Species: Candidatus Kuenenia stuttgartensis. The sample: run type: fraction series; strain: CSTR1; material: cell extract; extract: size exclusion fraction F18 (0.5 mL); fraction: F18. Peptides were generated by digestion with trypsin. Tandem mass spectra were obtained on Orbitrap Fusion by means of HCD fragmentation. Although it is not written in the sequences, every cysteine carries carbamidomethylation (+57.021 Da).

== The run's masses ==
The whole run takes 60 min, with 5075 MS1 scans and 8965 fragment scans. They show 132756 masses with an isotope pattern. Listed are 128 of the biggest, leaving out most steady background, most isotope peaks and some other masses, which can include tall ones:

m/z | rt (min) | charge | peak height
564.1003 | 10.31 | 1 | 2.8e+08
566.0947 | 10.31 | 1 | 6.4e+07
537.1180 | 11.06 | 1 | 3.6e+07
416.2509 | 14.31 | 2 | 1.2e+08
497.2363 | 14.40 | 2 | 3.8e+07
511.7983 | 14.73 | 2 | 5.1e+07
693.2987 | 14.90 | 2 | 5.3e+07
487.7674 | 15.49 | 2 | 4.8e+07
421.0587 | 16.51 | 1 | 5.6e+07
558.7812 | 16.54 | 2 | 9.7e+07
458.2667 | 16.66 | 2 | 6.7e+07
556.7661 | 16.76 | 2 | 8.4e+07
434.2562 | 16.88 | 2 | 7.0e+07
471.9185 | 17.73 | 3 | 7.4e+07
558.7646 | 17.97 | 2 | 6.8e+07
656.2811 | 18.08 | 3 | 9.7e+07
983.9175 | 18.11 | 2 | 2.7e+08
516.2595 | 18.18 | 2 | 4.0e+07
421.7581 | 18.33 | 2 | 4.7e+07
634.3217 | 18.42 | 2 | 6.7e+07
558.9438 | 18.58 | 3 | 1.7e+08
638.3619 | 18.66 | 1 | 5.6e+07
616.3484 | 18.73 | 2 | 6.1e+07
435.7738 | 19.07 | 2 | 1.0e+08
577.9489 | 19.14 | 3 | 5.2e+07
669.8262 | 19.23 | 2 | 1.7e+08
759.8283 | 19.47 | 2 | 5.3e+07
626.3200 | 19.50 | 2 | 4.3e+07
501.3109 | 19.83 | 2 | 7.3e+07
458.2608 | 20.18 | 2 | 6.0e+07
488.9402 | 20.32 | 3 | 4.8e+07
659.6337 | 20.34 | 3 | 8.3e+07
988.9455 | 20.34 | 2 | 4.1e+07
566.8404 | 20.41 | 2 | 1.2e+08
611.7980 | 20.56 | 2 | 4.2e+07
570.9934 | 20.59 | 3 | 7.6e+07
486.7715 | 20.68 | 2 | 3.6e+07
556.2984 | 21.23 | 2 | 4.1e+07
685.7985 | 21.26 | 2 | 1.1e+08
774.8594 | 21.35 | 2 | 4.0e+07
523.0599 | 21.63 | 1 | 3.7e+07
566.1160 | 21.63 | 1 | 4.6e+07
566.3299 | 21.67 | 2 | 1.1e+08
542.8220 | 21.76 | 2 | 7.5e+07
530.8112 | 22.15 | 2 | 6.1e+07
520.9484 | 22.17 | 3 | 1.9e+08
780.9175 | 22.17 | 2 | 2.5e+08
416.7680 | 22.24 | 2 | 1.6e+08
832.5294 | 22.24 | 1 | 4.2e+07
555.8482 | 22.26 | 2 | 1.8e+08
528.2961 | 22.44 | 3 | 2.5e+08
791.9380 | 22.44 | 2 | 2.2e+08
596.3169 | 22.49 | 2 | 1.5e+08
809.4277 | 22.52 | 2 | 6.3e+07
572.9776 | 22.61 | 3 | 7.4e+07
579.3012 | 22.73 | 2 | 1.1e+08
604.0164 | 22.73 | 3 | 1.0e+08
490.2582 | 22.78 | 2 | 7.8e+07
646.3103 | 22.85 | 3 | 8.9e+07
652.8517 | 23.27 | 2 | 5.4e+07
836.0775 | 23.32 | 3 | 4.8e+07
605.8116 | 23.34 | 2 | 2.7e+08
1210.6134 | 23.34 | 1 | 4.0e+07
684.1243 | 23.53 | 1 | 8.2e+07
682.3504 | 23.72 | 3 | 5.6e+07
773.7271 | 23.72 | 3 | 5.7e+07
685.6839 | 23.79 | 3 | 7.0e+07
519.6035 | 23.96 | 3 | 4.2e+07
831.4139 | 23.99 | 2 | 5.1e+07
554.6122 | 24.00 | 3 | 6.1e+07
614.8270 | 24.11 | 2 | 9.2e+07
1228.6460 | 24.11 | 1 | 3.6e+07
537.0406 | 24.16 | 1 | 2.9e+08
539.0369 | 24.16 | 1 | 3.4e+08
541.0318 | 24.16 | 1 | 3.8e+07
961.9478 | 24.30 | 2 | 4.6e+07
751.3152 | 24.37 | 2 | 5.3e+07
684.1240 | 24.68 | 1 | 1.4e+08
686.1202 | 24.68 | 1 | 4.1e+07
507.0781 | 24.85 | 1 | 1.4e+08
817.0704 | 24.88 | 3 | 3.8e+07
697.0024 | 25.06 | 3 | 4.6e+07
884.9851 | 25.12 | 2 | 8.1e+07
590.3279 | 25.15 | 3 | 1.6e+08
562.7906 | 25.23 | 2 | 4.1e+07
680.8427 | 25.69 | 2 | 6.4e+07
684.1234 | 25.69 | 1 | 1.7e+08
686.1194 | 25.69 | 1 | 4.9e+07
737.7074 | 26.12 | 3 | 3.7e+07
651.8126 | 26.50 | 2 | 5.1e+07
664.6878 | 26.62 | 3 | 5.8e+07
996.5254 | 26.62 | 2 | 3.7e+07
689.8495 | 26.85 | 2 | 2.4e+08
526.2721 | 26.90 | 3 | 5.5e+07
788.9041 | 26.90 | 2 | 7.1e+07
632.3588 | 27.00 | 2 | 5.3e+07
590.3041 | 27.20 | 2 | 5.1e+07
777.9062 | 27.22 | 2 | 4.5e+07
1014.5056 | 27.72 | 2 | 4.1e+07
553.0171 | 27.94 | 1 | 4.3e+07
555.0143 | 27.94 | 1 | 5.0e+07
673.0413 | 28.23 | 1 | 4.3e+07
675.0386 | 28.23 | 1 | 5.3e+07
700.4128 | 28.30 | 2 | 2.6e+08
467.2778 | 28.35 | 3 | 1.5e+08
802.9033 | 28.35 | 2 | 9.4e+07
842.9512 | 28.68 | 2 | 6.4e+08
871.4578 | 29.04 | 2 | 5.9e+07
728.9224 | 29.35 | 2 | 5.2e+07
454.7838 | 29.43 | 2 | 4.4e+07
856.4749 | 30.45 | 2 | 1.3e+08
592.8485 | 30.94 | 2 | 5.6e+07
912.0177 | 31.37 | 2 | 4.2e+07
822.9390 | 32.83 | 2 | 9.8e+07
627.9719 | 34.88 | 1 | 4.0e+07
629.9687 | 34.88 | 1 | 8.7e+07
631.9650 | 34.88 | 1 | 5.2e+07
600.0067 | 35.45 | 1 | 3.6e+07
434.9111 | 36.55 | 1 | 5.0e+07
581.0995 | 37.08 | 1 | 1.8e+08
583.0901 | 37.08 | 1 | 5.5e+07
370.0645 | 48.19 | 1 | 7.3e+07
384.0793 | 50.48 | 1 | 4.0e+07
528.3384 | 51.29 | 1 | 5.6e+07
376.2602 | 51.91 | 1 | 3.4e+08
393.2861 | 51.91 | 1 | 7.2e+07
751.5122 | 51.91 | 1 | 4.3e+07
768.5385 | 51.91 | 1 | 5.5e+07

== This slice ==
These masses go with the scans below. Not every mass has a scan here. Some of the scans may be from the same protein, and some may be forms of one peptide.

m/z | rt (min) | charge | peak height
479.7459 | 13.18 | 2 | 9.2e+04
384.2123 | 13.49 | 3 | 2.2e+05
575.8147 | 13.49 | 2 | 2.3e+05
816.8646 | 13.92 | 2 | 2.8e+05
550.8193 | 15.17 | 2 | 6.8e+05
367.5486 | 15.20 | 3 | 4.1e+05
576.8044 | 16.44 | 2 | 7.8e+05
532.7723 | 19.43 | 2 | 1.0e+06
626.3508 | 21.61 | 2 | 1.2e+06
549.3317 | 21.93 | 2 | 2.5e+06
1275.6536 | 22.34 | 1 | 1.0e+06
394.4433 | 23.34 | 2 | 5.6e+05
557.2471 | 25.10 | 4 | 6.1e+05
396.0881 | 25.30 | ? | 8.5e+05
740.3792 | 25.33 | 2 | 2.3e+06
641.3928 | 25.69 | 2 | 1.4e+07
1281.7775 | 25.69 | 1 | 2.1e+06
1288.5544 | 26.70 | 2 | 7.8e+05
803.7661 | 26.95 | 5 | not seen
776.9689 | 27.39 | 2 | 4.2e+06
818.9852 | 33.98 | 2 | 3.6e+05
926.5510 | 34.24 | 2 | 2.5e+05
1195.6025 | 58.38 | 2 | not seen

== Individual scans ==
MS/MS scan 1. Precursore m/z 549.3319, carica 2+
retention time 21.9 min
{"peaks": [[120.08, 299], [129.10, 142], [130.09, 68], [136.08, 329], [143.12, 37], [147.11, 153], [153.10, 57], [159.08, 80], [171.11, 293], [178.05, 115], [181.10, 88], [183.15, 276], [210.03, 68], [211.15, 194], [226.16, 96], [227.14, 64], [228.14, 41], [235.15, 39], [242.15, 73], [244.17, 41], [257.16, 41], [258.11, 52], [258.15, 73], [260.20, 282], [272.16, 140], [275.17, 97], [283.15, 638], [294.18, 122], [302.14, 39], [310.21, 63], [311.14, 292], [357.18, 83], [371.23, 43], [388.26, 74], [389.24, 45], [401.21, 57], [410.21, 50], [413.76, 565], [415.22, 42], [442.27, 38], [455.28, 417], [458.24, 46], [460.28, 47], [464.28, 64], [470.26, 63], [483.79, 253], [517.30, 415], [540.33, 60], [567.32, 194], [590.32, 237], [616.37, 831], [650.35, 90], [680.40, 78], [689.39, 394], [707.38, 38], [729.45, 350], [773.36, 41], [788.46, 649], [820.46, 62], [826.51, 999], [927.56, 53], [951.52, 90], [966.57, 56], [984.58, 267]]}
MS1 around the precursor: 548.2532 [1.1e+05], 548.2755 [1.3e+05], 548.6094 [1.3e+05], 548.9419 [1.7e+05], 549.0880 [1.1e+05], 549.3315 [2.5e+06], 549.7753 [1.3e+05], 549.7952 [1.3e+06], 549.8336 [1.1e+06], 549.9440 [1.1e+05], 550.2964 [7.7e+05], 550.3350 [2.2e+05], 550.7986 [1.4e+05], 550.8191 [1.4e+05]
Labelled peaks: 147.11: y1 +K, 260.20: y2 +I, 389.24: y3 +E, 460.28: y4 +A, 517.30: y5 +G, 616.37: y6 +V, 729.45: y7 +I, 826.51: y8 +P, 413.76: y8^2+, 927.56: y9 +T, 464.28: y9^2+, 984.58: y10 +G, 171.11: b2 +IG, 272.16: b3 +T, 129.10: y1-H2O, 130.09: y1-NH3, 371.23: y3-H2O, 442.27: y4-H2O, 455.28: y9-H2O^2+, 966.57: y10-H2O, 483.79: y10-H2O^2+, 153.10: b2-H2O, 820.46: b9-H2O, 143.12: a2, 244.17: a3, 540.33: precursor-H2O^2+, 159.08: int. GT, 183.15: int. PI-CO, 211.15: int. PI, 228.14: int. VGA, 258.11: int. GAE, 310.21: int. PIV, 357.18: int. VGAE, 567.32: int. PIVGAE
Rank 1: IGTPIVGAEIK, confident, 99%
Source protein: Assembly factor of hydrazine dehydrogenase (KsCSTR_42650, Q1PXB2, Kuenenia stuttgartiensis)

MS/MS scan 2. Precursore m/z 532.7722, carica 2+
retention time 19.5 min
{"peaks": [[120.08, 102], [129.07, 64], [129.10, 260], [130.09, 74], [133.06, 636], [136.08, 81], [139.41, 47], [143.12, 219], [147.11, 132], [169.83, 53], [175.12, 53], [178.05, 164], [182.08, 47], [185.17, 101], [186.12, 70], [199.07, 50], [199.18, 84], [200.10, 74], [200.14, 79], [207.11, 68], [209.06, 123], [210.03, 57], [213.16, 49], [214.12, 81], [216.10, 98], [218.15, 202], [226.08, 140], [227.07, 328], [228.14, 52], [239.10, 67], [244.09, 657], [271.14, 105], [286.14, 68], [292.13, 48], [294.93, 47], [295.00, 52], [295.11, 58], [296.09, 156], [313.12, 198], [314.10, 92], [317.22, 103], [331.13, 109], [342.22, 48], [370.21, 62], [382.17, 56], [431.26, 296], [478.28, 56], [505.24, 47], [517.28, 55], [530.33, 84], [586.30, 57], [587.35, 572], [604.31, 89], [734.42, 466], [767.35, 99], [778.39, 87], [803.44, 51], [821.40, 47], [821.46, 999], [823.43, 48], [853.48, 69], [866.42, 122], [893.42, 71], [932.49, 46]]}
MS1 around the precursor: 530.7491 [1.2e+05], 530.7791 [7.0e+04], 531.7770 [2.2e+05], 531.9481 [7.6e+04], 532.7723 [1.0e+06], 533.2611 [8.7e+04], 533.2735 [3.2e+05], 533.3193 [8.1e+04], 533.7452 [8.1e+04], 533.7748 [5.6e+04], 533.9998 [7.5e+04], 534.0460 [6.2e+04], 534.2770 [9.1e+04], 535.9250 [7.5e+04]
Labelled peaks: 147.11: y1 +K, 218.15: y2 +A, 317.22: y3 +V, 431.26: y4 +N, 530.33: y5 +V, 587.35: y6 +G, 734.42: y7 +F, 821.46: y8 +S, 244.09: b2 +DQ, 331.13: b3 +S, 129.10: y1-H2O, 130.09: y1-NH3, 200.14: y2-H2O, 803.44: y8-H2O, 932.49: y9-NH3, 226.08: b2-H2O, 227.07: b2-NH3, 313.12: b3-H2O, 314.10: b3-NH3, 216.10: a2, 186.12: int. VN-CO, 214.12: int. VN, 271.14: int. GVN, 292.13: int. SFG, 370.21: int. GVNV, 120.08: imm. F
Rank 1: DQSFGVNVAK, confident, 99%
Source protein: Putative CheW like chemotaxis response regulatory protein (cheV, Q1PYY0, Kuenenia stuttgartiensis)

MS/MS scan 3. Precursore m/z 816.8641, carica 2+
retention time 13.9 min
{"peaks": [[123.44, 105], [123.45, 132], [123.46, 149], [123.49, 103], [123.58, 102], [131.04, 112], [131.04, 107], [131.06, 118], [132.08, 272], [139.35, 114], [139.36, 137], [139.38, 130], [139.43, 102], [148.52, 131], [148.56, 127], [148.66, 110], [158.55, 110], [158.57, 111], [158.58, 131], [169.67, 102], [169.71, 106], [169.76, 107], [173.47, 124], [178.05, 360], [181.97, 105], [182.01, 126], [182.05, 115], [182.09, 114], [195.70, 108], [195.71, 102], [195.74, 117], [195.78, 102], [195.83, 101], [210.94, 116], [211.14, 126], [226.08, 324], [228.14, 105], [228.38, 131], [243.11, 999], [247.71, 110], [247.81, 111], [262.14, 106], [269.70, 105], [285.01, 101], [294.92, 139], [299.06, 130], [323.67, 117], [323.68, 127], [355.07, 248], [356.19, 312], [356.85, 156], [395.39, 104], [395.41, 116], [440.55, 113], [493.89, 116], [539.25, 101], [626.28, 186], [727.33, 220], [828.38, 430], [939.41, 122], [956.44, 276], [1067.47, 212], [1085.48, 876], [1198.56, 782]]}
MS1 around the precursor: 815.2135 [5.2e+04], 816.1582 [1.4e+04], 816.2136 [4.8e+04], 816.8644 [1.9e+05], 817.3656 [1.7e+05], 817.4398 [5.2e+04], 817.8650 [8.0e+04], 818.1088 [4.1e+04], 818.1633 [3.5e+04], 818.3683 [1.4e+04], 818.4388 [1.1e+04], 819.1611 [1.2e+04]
Labelled peaks: no assignments
Rank 1: no reliable match

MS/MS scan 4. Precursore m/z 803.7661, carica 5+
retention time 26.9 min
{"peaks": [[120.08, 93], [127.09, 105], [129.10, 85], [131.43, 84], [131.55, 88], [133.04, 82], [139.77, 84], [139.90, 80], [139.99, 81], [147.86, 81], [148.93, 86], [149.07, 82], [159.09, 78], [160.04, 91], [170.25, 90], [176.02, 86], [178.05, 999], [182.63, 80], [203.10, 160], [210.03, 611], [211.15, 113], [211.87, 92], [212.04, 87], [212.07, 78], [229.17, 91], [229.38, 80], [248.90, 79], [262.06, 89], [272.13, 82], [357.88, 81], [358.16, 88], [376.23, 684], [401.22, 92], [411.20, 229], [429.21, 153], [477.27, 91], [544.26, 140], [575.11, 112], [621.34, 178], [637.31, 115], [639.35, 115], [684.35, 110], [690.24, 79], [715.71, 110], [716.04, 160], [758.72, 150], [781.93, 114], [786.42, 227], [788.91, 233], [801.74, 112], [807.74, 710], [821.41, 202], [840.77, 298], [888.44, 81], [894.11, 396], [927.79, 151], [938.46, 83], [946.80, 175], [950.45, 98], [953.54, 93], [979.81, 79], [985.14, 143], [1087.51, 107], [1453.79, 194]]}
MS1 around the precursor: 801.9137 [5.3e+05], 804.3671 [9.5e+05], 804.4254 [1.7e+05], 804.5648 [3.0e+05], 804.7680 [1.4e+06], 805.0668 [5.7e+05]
Labelled peaks: 684.35: y7, 821.41: y8 +H, 950.45: y9 +E, 1087.51: y10 +H, 544.26: y10^2+, 637.31: y12^2+ +SV, 938.46: y18^2+, 715.71: y20^3+ +LR, 758.72: y21^3+ +E, 807.74: y22^3+ +F, 840.77: y23^3+ +V, 894.11: y24^3+ +C, 927.79: y25^3+ +T, 946.80: y26^3+ +G, 272.13: b3 +VGD, 690.24: b6 +EEC, 129.10: a2, 120.08: imm. F, 133.04: imm. C(cam), 716.04: y20^3+ iso1
Rank 1: VGDEECTTGNNGTCVFELRPGTYAISVHEHGGQSAHK, probable, 90%
Source protein: Assembly factor of hydrazine dehydrogenase (KsCSTR_42650, Q1PXB2, Kuenenia stuttgartiensis)

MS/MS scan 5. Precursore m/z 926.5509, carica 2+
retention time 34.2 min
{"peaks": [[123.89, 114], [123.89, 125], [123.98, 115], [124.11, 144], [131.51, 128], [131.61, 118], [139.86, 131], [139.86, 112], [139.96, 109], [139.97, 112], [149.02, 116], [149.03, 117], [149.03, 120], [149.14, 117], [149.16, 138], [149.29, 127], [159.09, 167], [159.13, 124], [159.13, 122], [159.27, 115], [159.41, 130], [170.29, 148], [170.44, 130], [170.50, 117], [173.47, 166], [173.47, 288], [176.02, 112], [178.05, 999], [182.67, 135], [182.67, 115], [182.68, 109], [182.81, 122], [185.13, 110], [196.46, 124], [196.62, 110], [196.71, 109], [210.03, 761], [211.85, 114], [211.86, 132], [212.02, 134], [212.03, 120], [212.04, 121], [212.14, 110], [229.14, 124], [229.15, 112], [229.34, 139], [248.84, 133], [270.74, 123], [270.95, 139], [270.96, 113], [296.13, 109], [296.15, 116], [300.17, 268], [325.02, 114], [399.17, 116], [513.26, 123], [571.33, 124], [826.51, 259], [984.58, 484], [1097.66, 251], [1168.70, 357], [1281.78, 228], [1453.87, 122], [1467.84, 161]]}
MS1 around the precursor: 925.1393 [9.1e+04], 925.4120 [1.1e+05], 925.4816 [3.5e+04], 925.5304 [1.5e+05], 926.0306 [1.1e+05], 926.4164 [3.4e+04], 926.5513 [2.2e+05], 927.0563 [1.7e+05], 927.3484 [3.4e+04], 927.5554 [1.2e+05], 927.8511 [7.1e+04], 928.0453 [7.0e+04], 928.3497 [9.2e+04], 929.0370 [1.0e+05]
Labelled peaks: 826.51: y8, 984.58: y10 +GT, 1097.66: y11 +I, 1168.70: y12 +A, 1281.78: y13 +I, 1453.87: y15 +TA, 300.17: b2 +LW, 571.33: b5 +VTA, 159.09: imm. W
Rank 1: LWVTAIAIGTPIVGAEIK, probable, 90%
Source protein: Assembly factor of hydrazine dehydrogenase (KsCSTR_42650, Q1PXB2, Kuenenia stuttgartiensis)

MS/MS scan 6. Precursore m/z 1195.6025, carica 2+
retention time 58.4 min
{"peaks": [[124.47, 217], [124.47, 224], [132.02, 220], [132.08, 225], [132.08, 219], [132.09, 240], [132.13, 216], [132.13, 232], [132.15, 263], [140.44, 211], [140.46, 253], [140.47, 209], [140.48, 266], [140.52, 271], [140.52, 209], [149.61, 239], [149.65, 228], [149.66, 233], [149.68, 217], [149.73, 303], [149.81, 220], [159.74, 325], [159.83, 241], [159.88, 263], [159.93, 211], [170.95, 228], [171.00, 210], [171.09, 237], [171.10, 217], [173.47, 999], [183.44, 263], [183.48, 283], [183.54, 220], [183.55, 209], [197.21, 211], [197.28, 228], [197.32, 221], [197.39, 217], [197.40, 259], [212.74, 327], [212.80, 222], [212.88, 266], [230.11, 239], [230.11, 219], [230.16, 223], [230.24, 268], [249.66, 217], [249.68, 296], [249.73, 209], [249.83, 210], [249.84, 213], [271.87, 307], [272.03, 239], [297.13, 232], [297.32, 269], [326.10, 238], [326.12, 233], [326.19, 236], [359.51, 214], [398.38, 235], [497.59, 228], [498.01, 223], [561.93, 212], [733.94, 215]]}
Labelled peaks: no assignments
Rank 1: no peptide assigned

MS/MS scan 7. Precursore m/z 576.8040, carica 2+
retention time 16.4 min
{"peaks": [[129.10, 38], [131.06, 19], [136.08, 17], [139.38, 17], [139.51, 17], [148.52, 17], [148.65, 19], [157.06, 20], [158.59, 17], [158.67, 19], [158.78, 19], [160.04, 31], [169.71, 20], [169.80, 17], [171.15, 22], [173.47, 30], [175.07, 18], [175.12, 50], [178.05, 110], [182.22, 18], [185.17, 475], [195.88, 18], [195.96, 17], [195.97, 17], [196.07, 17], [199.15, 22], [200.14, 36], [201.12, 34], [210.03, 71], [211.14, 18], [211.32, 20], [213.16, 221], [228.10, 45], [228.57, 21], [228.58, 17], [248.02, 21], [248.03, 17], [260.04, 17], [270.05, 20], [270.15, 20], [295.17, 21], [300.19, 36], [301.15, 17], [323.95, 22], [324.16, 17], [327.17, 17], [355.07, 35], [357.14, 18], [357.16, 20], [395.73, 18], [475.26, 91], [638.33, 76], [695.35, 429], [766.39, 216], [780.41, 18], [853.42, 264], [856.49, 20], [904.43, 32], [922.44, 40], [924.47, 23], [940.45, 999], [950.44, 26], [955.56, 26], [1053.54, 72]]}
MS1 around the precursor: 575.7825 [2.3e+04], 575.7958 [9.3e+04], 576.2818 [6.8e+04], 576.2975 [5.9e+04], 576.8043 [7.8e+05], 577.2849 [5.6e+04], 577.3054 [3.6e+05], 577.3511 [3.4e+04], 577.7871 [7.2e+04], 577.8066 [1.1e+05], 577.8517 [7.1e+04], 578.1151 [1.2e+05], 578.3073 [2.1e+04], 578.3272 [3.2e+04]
Labelled peaks: 175.12: y1 +R, 475.26: y4 +SNV, 638.33: y5 +Y, 695.35: y6 +G, 766.39: y7 +A, 853.42: y8 +S, 940.45: y9 +S, 1053.54: y10 +L, 213.16: b2 +VL, 300.19: b3 +S, 922.44: y9-H2O, 185.17: a2, 157.06: int. SS-H2O, 175.07: int. SS, 201.12: int. LS, 301.15: int. SNV, 136.08: imm. Y
Rank 1: VLSSAGYSNVR, confident, 99%
Source protein: Putative CheW like chemotaxis response regulatory protein (cheV, Q1PYY0, Kuenenia stuttgartiensis)

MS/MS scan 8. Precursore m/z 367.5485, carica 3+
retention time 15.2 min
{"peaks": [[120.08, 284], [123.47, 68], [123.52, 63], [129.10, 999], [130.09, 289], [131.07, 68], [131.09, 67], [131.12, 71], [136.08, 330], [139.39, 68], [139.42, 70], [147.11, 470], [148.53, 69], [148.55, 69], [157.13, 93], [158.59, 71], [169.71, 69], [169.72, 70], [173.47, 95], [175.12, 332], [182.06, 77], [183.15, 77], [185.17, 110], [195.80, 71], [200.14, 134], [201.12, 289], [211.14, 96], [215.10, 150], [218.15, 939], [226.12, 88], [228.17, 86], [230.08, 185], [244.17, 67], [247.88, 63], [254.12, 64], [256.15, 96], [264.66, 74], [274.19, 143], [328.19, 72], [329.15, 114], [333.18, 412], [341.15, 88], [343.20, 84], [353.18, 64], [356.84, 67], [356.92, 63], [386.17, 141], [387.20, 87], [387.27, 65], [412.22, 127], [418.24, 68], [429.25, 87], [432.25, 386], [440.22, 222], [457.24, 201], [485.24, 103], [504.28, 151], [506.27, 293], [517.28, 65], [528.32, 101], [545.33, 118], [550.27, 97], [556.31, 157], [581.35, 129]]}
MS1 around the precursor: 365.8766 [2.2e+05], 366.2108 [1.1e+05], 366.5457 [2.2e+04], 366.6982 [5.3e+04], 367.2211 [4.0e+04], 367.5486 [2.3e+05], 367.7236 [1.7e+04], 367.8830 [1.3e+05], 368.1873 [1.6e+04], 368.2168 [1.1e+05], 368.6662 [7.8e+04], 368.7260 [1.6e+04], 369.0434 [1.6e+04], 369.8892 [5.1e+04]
Labelled peaks: 147.11: y1 +K, 218.15: y2 +A, 333.18: y3 +D, 432.25: y4 +V, 545.33: y5 +I, 228.17: b2 +VK, 343.20: b3 +D, 457.24: b4 +N, 556.31: b5 +V, 129.10: y1-H2O, 130.09: y1-NH3, 200.14: y2-H2O, 201.12: y2-NH3, 211.14: b2-NH3, 440.22: b4-NH3, 429.25: a4, 528.32: a5, 328.19: int. IVD, 329.15: int. DNV
Rank 1: VKDNVIVDAK, confident, 99%
Source protein: Scaffold protein (nifU, Q1PY51, Kuenenia stuttgartiensis)

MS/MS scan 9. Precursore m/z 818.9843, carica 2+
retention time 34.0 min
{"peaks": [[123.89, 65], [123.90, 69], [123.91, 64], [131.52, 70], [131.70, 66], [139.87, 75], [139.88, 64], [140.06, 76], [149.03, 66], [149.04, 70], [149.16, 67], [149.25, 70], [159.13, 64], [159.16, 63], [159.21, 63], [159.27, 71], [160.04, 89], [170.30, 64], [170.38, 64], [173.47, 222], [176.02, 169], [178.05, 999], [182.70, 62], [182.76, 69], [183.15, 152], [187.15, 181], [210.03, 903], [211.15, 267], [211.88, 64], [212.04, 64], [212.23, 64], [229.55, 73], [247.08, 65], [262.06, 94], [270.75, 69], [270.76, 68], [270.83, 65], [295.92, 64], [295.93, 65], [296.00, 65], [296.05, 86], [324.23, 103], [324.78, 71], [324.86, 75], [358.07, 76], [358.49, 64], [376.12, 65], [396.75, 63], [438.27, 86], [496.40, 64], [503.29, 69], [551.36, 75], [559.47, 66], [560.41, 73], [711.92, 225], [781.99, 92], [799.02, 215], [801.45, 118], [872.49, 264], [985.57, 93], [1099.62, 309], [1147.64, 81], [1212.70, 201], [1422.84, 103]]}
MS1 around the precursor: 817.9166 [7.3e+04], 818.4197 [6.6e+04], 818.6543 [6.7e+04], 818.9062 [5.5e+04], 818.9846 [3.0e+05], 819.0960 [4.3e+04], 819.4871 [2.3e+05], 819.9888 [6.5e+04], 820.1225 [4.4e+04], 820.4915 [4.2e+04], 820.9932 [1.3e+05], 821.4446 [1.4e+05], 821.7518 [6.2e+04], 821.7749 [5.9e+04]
Labelled peaks: 503.29: y4, 801.45: y7 +NAL, 872.49: y8 +A, 985.57: y9 +L, 1099.62: y10 +N, 1212.70: y11 +I, 1422.84: y13 +PL, 711.92: y13^2+, 187.15: a2
Rank 1: TIPLINLANALDIQK, confident, 99%
Source protein: Putative CheW like chemotaxis response regulatory protein (cheV, Q1PYY0, Kuenenia stuttgartiensis)

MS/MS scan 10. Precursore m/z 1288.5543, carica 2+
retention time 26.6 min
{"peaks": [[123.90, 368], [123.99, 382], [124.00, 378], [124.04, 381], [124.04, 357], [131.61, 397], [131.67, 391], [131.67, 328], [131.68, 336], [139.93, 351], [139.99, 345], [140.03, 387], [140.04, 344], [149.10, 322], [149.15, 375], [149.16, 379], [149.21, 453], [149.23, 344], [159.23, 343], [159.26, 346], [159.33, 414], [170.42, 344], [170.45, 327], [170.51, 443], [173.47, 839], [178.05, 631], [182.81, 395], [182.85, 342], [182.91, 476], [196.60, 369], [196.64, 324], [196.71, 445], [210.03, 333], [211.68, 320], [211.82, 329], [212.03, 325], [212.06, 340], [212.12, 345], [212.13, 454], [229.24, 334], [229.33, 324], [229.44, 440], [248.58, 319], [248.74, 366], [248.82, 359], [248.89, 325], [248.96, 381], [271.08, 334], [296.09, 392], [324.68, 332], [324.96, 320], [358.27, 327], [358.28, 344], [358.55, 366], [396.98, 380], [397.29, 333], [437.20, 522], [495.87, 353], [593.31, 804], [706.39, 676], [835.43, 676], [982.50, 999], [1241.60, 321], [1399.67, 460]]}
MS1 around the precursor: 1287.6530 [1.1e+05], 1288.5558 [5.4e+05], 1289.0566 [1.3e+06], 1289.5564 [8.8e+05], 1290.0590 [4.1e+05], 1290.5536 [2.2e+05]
Labelled peaks: 437.20: y4, 593.31: y5 +R, 706.39: y6 +L, 835.43: y7 +E, 982.50: y8 +F, 1241.60: y10 +CV, 1399.67: y12 +GT
Rank 1: VGDEECTTGNNGTCVFELRPGTY, probable, 90%
Source protein: Assembly factor of hydrazine dehydrogenase (KsCSTR_42650, Q1PXB2, Kuenenia stuttgartiensis)

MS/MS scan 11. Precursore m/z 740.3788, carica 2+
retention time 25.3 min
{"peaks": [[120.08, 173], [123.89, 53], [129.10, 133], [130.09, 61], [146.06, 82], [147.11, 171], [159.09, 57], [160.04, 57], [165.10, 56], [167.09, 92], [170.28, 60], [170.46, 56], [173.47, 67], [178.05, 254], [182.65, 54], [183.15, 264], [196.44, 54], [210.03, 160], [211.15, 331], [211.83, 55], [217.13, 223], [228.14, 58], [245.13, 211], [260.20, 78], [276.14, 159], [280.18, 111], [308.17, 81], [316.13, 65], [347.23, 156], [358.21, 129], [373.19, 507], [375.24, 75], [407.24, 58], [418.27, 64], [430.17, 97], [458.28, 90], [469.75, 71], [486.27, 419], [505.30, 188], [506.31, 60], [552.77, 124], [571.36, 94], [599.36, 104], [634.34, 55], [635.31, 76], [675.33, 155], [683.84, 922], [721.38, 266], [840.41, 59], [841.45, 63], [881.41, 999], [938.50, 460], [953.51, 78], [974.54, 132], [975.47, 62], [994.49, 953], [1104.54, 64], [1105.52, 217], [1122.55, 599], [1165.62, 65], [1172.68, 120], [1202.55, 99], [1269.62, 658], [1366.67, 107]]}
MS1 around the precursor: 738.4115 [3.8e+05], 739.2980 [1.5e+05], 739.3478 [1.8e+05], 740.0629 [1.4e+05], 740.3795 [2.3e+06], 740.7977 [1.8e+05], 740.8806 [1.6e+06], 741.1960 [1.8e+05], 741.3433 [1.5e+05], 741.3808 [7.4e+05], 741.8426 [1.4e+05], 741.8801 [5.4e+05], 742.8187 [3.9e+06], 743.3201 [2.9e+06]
Labelled peaks: 147.11: y1 +K, 260.20: y2 +L, 347.23: y3 +S, 418.27: y4 +A, 505.30: y5 +S, 634.34: y6 +E, 721.38: y7 +S, 881.41: y8 +C, 994.49: y9 +I, 1122.55: y10 +Q, 1269.62: y11 +F, 635.31: y11^2+, 1366.67: y12 +P, 683.84: y12^2+, 211.15: b2 +LP, 358.21: b3 +F, 486.27: b4 +Q, 599.36: b5 +I, 975.47: b8 +CSE, 129.10: y1-H2O, 130.09: y1-NH3, 1104.54: y10-H2O, 1105.52: y10-NH3, 552.77: y10-H2O^2+, 675.33: y12-NH3^2+, 1202.55: b11-H2O, 183.15: a2, 458.28: a4, 571.36: a5, 217.13: int. PF-CO, 245.13: int. PF, 276.14: int. FQ, 373.19: int. PFQ, 120.08: imm. F
Rank 1: LPFQICSESASLK, confident, 99%
Source protein: Putative adenylylsulfate reductase chain B (aprB, Q1Q355, Kuenenia stuttgartiensis)

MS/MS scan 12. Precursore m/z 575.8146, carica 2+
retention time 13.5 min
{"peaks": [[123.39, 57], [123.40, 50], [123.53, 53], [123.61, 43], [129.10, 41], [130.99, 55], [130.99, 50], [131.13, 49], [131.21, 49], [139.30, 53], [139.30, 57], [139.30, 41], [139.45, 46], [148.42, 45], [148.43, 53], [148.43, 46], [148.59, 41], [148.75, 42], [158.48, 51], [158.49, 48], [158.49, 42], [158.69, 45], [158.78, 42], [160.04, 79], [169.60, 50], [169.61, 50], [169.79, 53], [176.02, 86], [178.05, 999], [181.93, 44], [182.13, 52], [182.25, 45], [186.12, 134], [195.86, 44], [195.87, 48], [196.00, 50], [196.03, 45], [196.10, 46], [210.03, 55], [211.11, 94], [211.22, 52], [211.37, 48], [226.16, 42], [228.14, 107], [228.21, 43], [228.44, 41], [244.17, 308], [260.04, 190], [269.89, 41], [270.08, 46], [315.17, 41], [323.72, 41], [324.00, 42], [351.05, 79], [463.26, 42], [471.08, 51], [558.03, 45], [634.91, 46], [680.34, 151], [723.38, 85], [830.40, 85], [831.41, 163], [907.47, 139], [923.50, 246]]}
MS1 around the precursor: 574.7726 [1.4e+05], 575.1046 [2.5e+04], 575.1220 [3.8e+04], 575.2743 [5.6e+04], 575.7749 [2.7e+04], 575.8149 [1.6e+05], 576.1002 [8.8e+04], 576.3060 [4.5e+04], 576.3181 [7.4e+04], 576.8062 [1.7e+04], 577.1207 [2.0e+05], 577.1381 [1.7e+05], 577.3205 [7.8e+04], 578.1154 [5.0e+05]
Labelled peaks: 244.17: y2 +PK, 723.38: y6, 923.50: y8 +SI, 228.14: b2 +VQ, 315.17: b3 +S, 907.47: b8, 129.10: y1-H2O, 226.16: y2-H2O, 211.11: b2-NH3
Rank 1: VQSIVQHDPK, probable, 90%
Source protein: Putative CheW like chemotaxis response regulatory protein (cheV, Q1PYY0, Kuenenia stuttgartiensis)

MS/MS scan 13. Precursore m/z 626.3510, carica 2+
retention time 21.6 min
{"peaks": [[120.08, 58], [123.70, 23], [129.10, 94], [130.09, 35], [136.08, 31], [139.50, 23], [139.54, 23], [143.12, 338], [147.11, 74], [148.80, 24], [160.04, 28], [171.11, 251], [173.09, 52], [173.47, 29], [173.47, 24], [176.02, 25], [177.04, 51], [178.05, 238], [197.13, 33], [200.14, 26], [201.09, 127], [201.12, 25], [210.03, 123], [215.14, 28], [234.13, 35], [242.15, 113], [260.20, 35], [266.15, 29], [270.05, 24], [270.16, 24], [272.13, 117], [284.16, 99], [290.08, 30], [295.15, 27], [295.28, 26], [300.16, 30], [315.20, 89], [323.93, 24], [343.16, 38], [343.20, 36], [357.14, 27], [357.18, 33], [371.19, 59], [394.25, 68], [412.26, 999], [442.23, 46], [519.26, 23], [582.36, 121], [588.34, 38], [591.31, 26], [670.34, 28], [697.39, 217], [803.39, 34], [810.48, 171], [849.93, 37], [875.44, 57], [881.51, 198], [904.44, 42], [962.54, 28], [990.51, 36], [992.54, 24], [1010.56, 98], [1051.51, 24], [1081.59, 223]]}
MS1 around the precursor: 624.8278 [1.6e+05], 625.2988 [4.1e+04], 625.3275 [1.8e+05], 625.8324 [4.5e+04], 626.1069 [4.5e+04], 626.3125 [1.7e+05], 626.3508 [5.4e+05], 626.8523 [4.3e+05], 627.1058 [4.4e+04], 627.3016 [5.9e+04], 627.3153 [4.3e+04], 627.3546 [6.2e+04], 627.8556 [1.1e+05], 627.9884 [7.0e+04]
Labelled peaks: 147.11: y1 +K, 315.20: y3 +PA, 412.26: y4 +P, 582.36: y6 +GL, 697.39: y7 +D, 810.48: y8 +L, 881.51: y9 +A, 1010.56: y10 +E, 1081.59: y11 +A, 171.11: b2 +AV, 242.15: b3 +A, 371.19: b4 +E, 442.23: b5 +A, 670.34: b7 +LD, 129.10: y1-H2O, 130.09: y1-NH3, 200.14: y2-H2O, 201.12: y2-NH3, 394.25: y4-H2O, 992.54: y10-H2O, 143.12: a2, 343.20: a4, 173.09: int. AE-CO, 201.09: int. AE, 266.15: int. PPA, 272.13: int. AEA, 300.16: int. VAE, 357.18: int. ALDG
Rank 1: AVAEALDGLPPAK, confident, 99%
Source protein: Scaffold protein (nifU, Q1PY51, Kuenenia stuttgartiensis)

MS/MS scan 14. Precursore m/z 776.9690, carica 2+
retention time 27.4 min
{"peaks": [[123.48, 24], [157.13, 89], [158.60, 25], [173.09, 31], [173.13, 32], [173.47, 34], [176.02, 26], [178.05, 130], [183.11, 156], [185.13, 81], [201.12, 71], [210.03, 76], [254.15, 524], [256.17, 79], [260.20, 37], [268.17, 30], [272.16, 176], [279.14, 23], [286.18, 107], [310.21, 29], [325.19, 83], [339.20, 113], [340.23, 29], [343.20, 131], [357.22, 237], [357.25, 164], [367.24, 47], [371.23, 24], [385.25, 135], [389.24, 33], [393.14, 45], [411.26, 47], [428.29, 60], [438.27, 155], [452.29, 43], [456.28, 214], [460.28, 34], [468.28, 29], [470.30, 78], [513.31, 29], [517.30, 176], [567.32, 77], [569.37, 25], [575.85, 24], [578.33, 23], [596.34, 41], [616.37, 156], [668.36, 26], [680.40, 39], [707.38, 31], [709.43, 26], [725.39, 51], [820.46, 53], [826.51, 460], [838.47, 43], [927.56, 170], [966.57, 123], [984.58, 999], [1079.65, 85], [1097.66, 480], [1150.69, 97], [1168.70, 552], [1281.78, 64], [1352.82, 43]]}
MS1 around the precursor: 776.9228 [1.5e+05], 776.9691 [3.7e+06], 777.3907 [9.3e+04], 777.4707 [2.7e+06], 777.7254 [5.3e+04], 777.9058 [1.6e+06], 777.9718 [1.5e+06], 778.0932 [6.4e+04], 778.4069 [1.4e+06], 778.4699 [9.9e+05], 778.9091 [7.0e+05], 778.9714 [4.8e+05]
Against scan 5, the neutral mass is about 299.16 Da lighter. The peaks in common include that scan's y8, y10, y11, y12 and y13. Shifted by that mass: that scan's b5 to 272.16 (b3 here).
Labelled peaks: 260.20: y2 +IK, 389.24: y3 +E, 460.28: y4 +A, 517.30: y5 +G, 616.37: y6 +V, 826.51: y8 +PI, 927.56: y9 +T, 984.58: y10 +G, 1097.66: y11 +I, 1168.70: y12 +A, 1281.78: y13 +I, 1352.82: y14 +A, 201.12: b2 +VT, 272.16: b3 +A, 385.25: b4 +I, 456.28: b5 +A, 569.37: b6 +I, 371.23: y3-H2O, 966.57: y10-H2O, 1079.65: y11-H2O, 1150.69: y12-H2O, 575.85: y12-H2O^2+, 183.11: b2-H2O, 254.15: b3-H2O, 367.24: b4-H2O, 438.27: b5-H2O, 709.43: b8-H2O, 173.13: a2, 357.25: a4, 428.29: a5, 157.13: int. AI-CO, 173.09: int. TA, 185.13: int. AI, 256.17: int. AIA, 268.17: int. TAI-H2O, 286.18: int. TAI, 310.21: int. PIV, 343.20: int. AIGT, 357.22: int. TAIA, 411.26: int. TPIV, 567.32: int. PIVGAE
Rank 1: VTAIAIGTPIVGAEIK, confident, 99%
Source protein: Assembly factor of hydrazine dehydrogenase (KsCSTR_42650, Q1PXB2, Kuenenia stuttgartiensis)

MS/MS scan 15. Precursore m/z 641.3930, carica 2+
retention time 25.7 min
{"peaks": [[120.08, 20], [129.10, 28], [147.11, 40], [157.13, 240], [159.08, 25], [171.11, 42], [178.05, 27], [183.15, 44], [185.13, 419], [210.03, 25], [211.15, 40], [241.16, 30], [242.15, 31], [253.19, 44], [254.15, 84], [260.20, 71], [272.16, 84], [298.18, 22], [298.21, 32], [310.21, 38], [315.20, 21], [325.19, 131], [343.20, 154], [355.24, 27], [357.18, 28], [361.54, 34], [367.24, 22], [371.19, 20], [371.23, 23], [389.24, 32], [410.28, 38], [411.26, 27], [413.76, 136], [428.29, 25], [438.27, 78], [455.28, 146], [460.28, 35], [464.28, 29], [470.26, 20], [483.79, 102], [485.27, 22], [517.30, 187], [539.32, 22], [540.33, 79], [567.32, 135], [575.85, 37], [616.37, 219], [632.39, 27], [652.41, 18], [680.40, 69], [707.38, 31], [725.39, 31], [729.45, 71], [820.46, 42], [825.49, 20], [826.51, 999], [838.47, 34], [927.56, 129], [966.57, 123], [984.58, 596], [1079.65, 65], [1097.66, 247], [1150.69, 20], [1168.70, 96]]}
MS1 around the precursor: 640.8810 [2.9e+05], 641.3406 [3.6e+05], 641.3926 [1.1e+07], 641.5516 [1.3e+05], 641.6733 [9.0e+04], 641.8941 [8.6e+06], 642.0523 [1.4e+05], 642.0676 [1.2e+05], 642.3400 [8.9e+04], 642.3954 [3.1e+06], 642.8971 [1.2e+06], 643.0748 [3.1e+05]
Against scan 1, the neutral mass is about 184.12 Da heavier. Shared peaks include that scan's y5, y6, y7, y8, y8^2+, y9, y9^2+ and y10. Moved by the same mass: that scan's b2 to 355.24 (b4 here).
Labelled peaks: 147.11: y1 +K, 260.20: y2 +I, 389.24: y3 +E, 460.28: y4 +A, 517.30: y5 +G, 616.37: y6 +V, 729.45: y7 +I, 826.51: y8 +P, 413.76: y8^2+, 927.56: y9 +T, 464.28: y9^2+, 984.58: y10 +G, 1097.66: y11 +I, 1168.70: y12 +A, 185.13: b2 +IA, 298.21: b3 +I, 355.24: b4 +G, 129.10: y1-H2O, 371.23: y3-H2O, 455.28: y9-H2O^2+, 966.57: y10-H2O, 483.79: y10-H2O^2+, 1079.65: y11-H2O, 540.33: y11-H2O^2+, 1150.69: y12-H2O, 575.85: y12-H2O^2+, 438.27: b5-H2O, 157.13: a2, 632.39: precursor-H2O^2+, 159.08: int. GT, 171.11: int. IG, 183.15: int. PI-CO, 211.15: int. PI, 242.15: int. AIG, 254.15: int. IGT-H2O, 272.16: int. IGT, 310.21: int. PIV, 343.20: int. AIGT, 357.18: int. VGAE, 367.24: int. PIVG, 371.19: int. GAEI, 411.26: int. TPIV, 567.32: int. PIVGAE
Rank 1: IAIGTPIVGAEIK, confident, 99%
Source protein: Assembly factor of hydrazine dehydrogenase (KsCSTR_42650, Q1PXB2, Kuenenia stuttgartiensis)

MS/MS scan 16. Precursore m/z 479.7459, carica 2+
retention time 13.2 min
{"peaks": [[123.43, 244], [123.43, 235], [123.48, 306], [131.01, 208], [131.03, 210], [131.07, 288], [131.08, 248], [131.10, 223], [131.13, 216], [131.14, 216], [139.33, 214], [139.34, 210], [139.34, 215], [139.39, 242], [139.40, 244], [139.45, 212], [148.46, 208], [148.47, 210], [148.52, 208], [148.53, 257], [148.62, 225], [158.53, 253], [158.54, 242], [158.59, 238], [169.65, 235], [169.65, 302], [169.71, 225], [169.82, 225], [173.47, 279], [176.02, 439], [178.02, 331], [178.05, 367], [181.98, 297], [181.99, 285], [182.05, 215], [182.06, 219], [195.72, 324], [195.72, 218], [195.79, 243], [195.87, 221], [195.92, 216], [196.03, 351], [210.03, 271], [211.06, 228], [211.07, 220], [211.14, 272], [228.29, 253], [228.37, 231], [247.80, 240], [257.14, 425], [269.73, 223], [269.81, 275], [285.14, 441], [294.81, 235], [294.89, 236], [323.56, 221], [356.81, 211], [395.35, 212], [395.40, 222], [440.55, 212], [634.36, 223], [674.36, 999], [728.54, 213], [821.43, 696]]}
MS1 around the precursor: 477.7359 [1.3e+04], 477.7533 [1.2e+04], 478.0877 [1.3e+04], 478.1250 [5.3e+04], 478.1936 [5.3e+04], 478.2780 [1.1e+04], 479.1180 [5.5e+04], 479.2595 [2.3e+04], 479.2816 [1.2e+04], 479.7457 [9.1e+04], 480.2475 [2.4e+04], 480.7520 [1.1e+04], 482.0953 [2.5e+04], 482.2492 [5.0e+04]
Labelled peaks: 674.36: y7, 821.43: y8 +F, 285.14: b2 +HF, 257.14: a2
Rank 1: HFTANAAAR, possible, 40%
Source protein: Dipeptide epimerase (tfdD, Q1Q7G6, Kuenenia stuttgartiensis), if the peptide is right

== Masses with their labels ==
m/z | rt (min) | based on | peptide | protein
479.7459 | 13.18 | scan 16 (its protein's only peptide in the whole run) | HFTANAAAR (only a guess) | tfdD, if the peptide is right (rests on one peptide)
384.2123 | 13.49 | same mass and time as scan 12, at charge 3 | VQSIVQHDPK | cheV
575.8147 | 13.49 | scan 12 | VQSIVQHDPK | cheV
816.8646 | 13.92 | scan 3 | unknown | -
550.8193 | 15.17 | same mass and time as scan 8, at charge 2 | VKDNVIVDAK | nifU
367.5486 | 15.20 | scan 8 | VKDNVIVDAK | nifU
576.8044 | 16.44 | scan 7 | VLSSAGYSNVR | cheV
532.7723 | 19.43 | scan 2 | DQSFGVNVAK | cheV
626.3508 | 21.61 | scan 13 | AVAEALDGLPPAK | nifU
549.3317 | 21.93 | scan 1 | IGTPIVGAEIK | Assembly factor of hydrazine dehydrogenase (Q1PXB2)
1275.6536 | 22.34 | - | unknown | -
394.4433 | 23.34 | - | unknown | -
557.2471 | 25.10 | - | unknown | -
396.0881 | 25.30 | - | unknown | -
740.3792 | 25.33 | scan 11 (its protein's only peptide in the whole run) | LPFQICSESASLK | aprB (rests on one peptide)
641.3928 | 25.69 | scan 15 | IAIGTPIVGAEIK | Assembly factor of hydrazine dehydrogenase (Q1PXB2)
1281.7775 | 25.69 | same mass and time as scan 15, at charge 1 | IAIGTPIVGAEIK | Assembly factor of hydrazine dehydrogenase (Q1PXB2)
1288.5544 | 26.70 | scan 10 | VGDEECTTGNNGTCVFELRPGTY | Assembly factor of hydrazine dehydrogenase (Q1PXB2)
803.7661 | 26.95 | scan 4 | VGDEECTTGNNGTCVFELRPGTYAISVHEHGGQSAHK | Assembly factor of hydrazine dehydrogenase (Q1PXB2)
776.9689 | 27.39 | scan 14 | VTAIAIGTPIVGAEIK | Assembly factor of hydrazine dehydrogenase (Q1PXB2)
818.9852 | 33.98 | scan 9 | TIPLINLANALDIQK | cheV
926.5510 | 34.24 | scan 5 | LWVTAIAIGTPIVGAEIK | Assembly factor of hydrazine dehydrogenase (Q1PXB2)
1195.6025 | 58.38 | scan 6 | unknown | -

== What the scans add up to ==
- Scans 1, 4, 5, 10, 14 and 15: 6 peptides of Assembly factor of hydrazine dehydrogenase (KsCSTR_42650, Q1PXB2, Kuenenia stuttgartiensis). These scans cover residues 63-117 of its 144 residues.
- Scans 2, 7, 9 and 12: 4 peptides of Putative CheW like chemotaxis response regulatory protein (cheV, Q1PYY0, Kuenenia stuttgartiensis). These scans cover residues 24-43, 65-79 and 199-209 of its 316 residues.
- Scans 8 and 13: 2 peptides of Scaffold protein (nifU, Q1PY51, Kuenenia stuttgartiensis). These scans cover residues 44-53 and 88-100 of its 148 residues.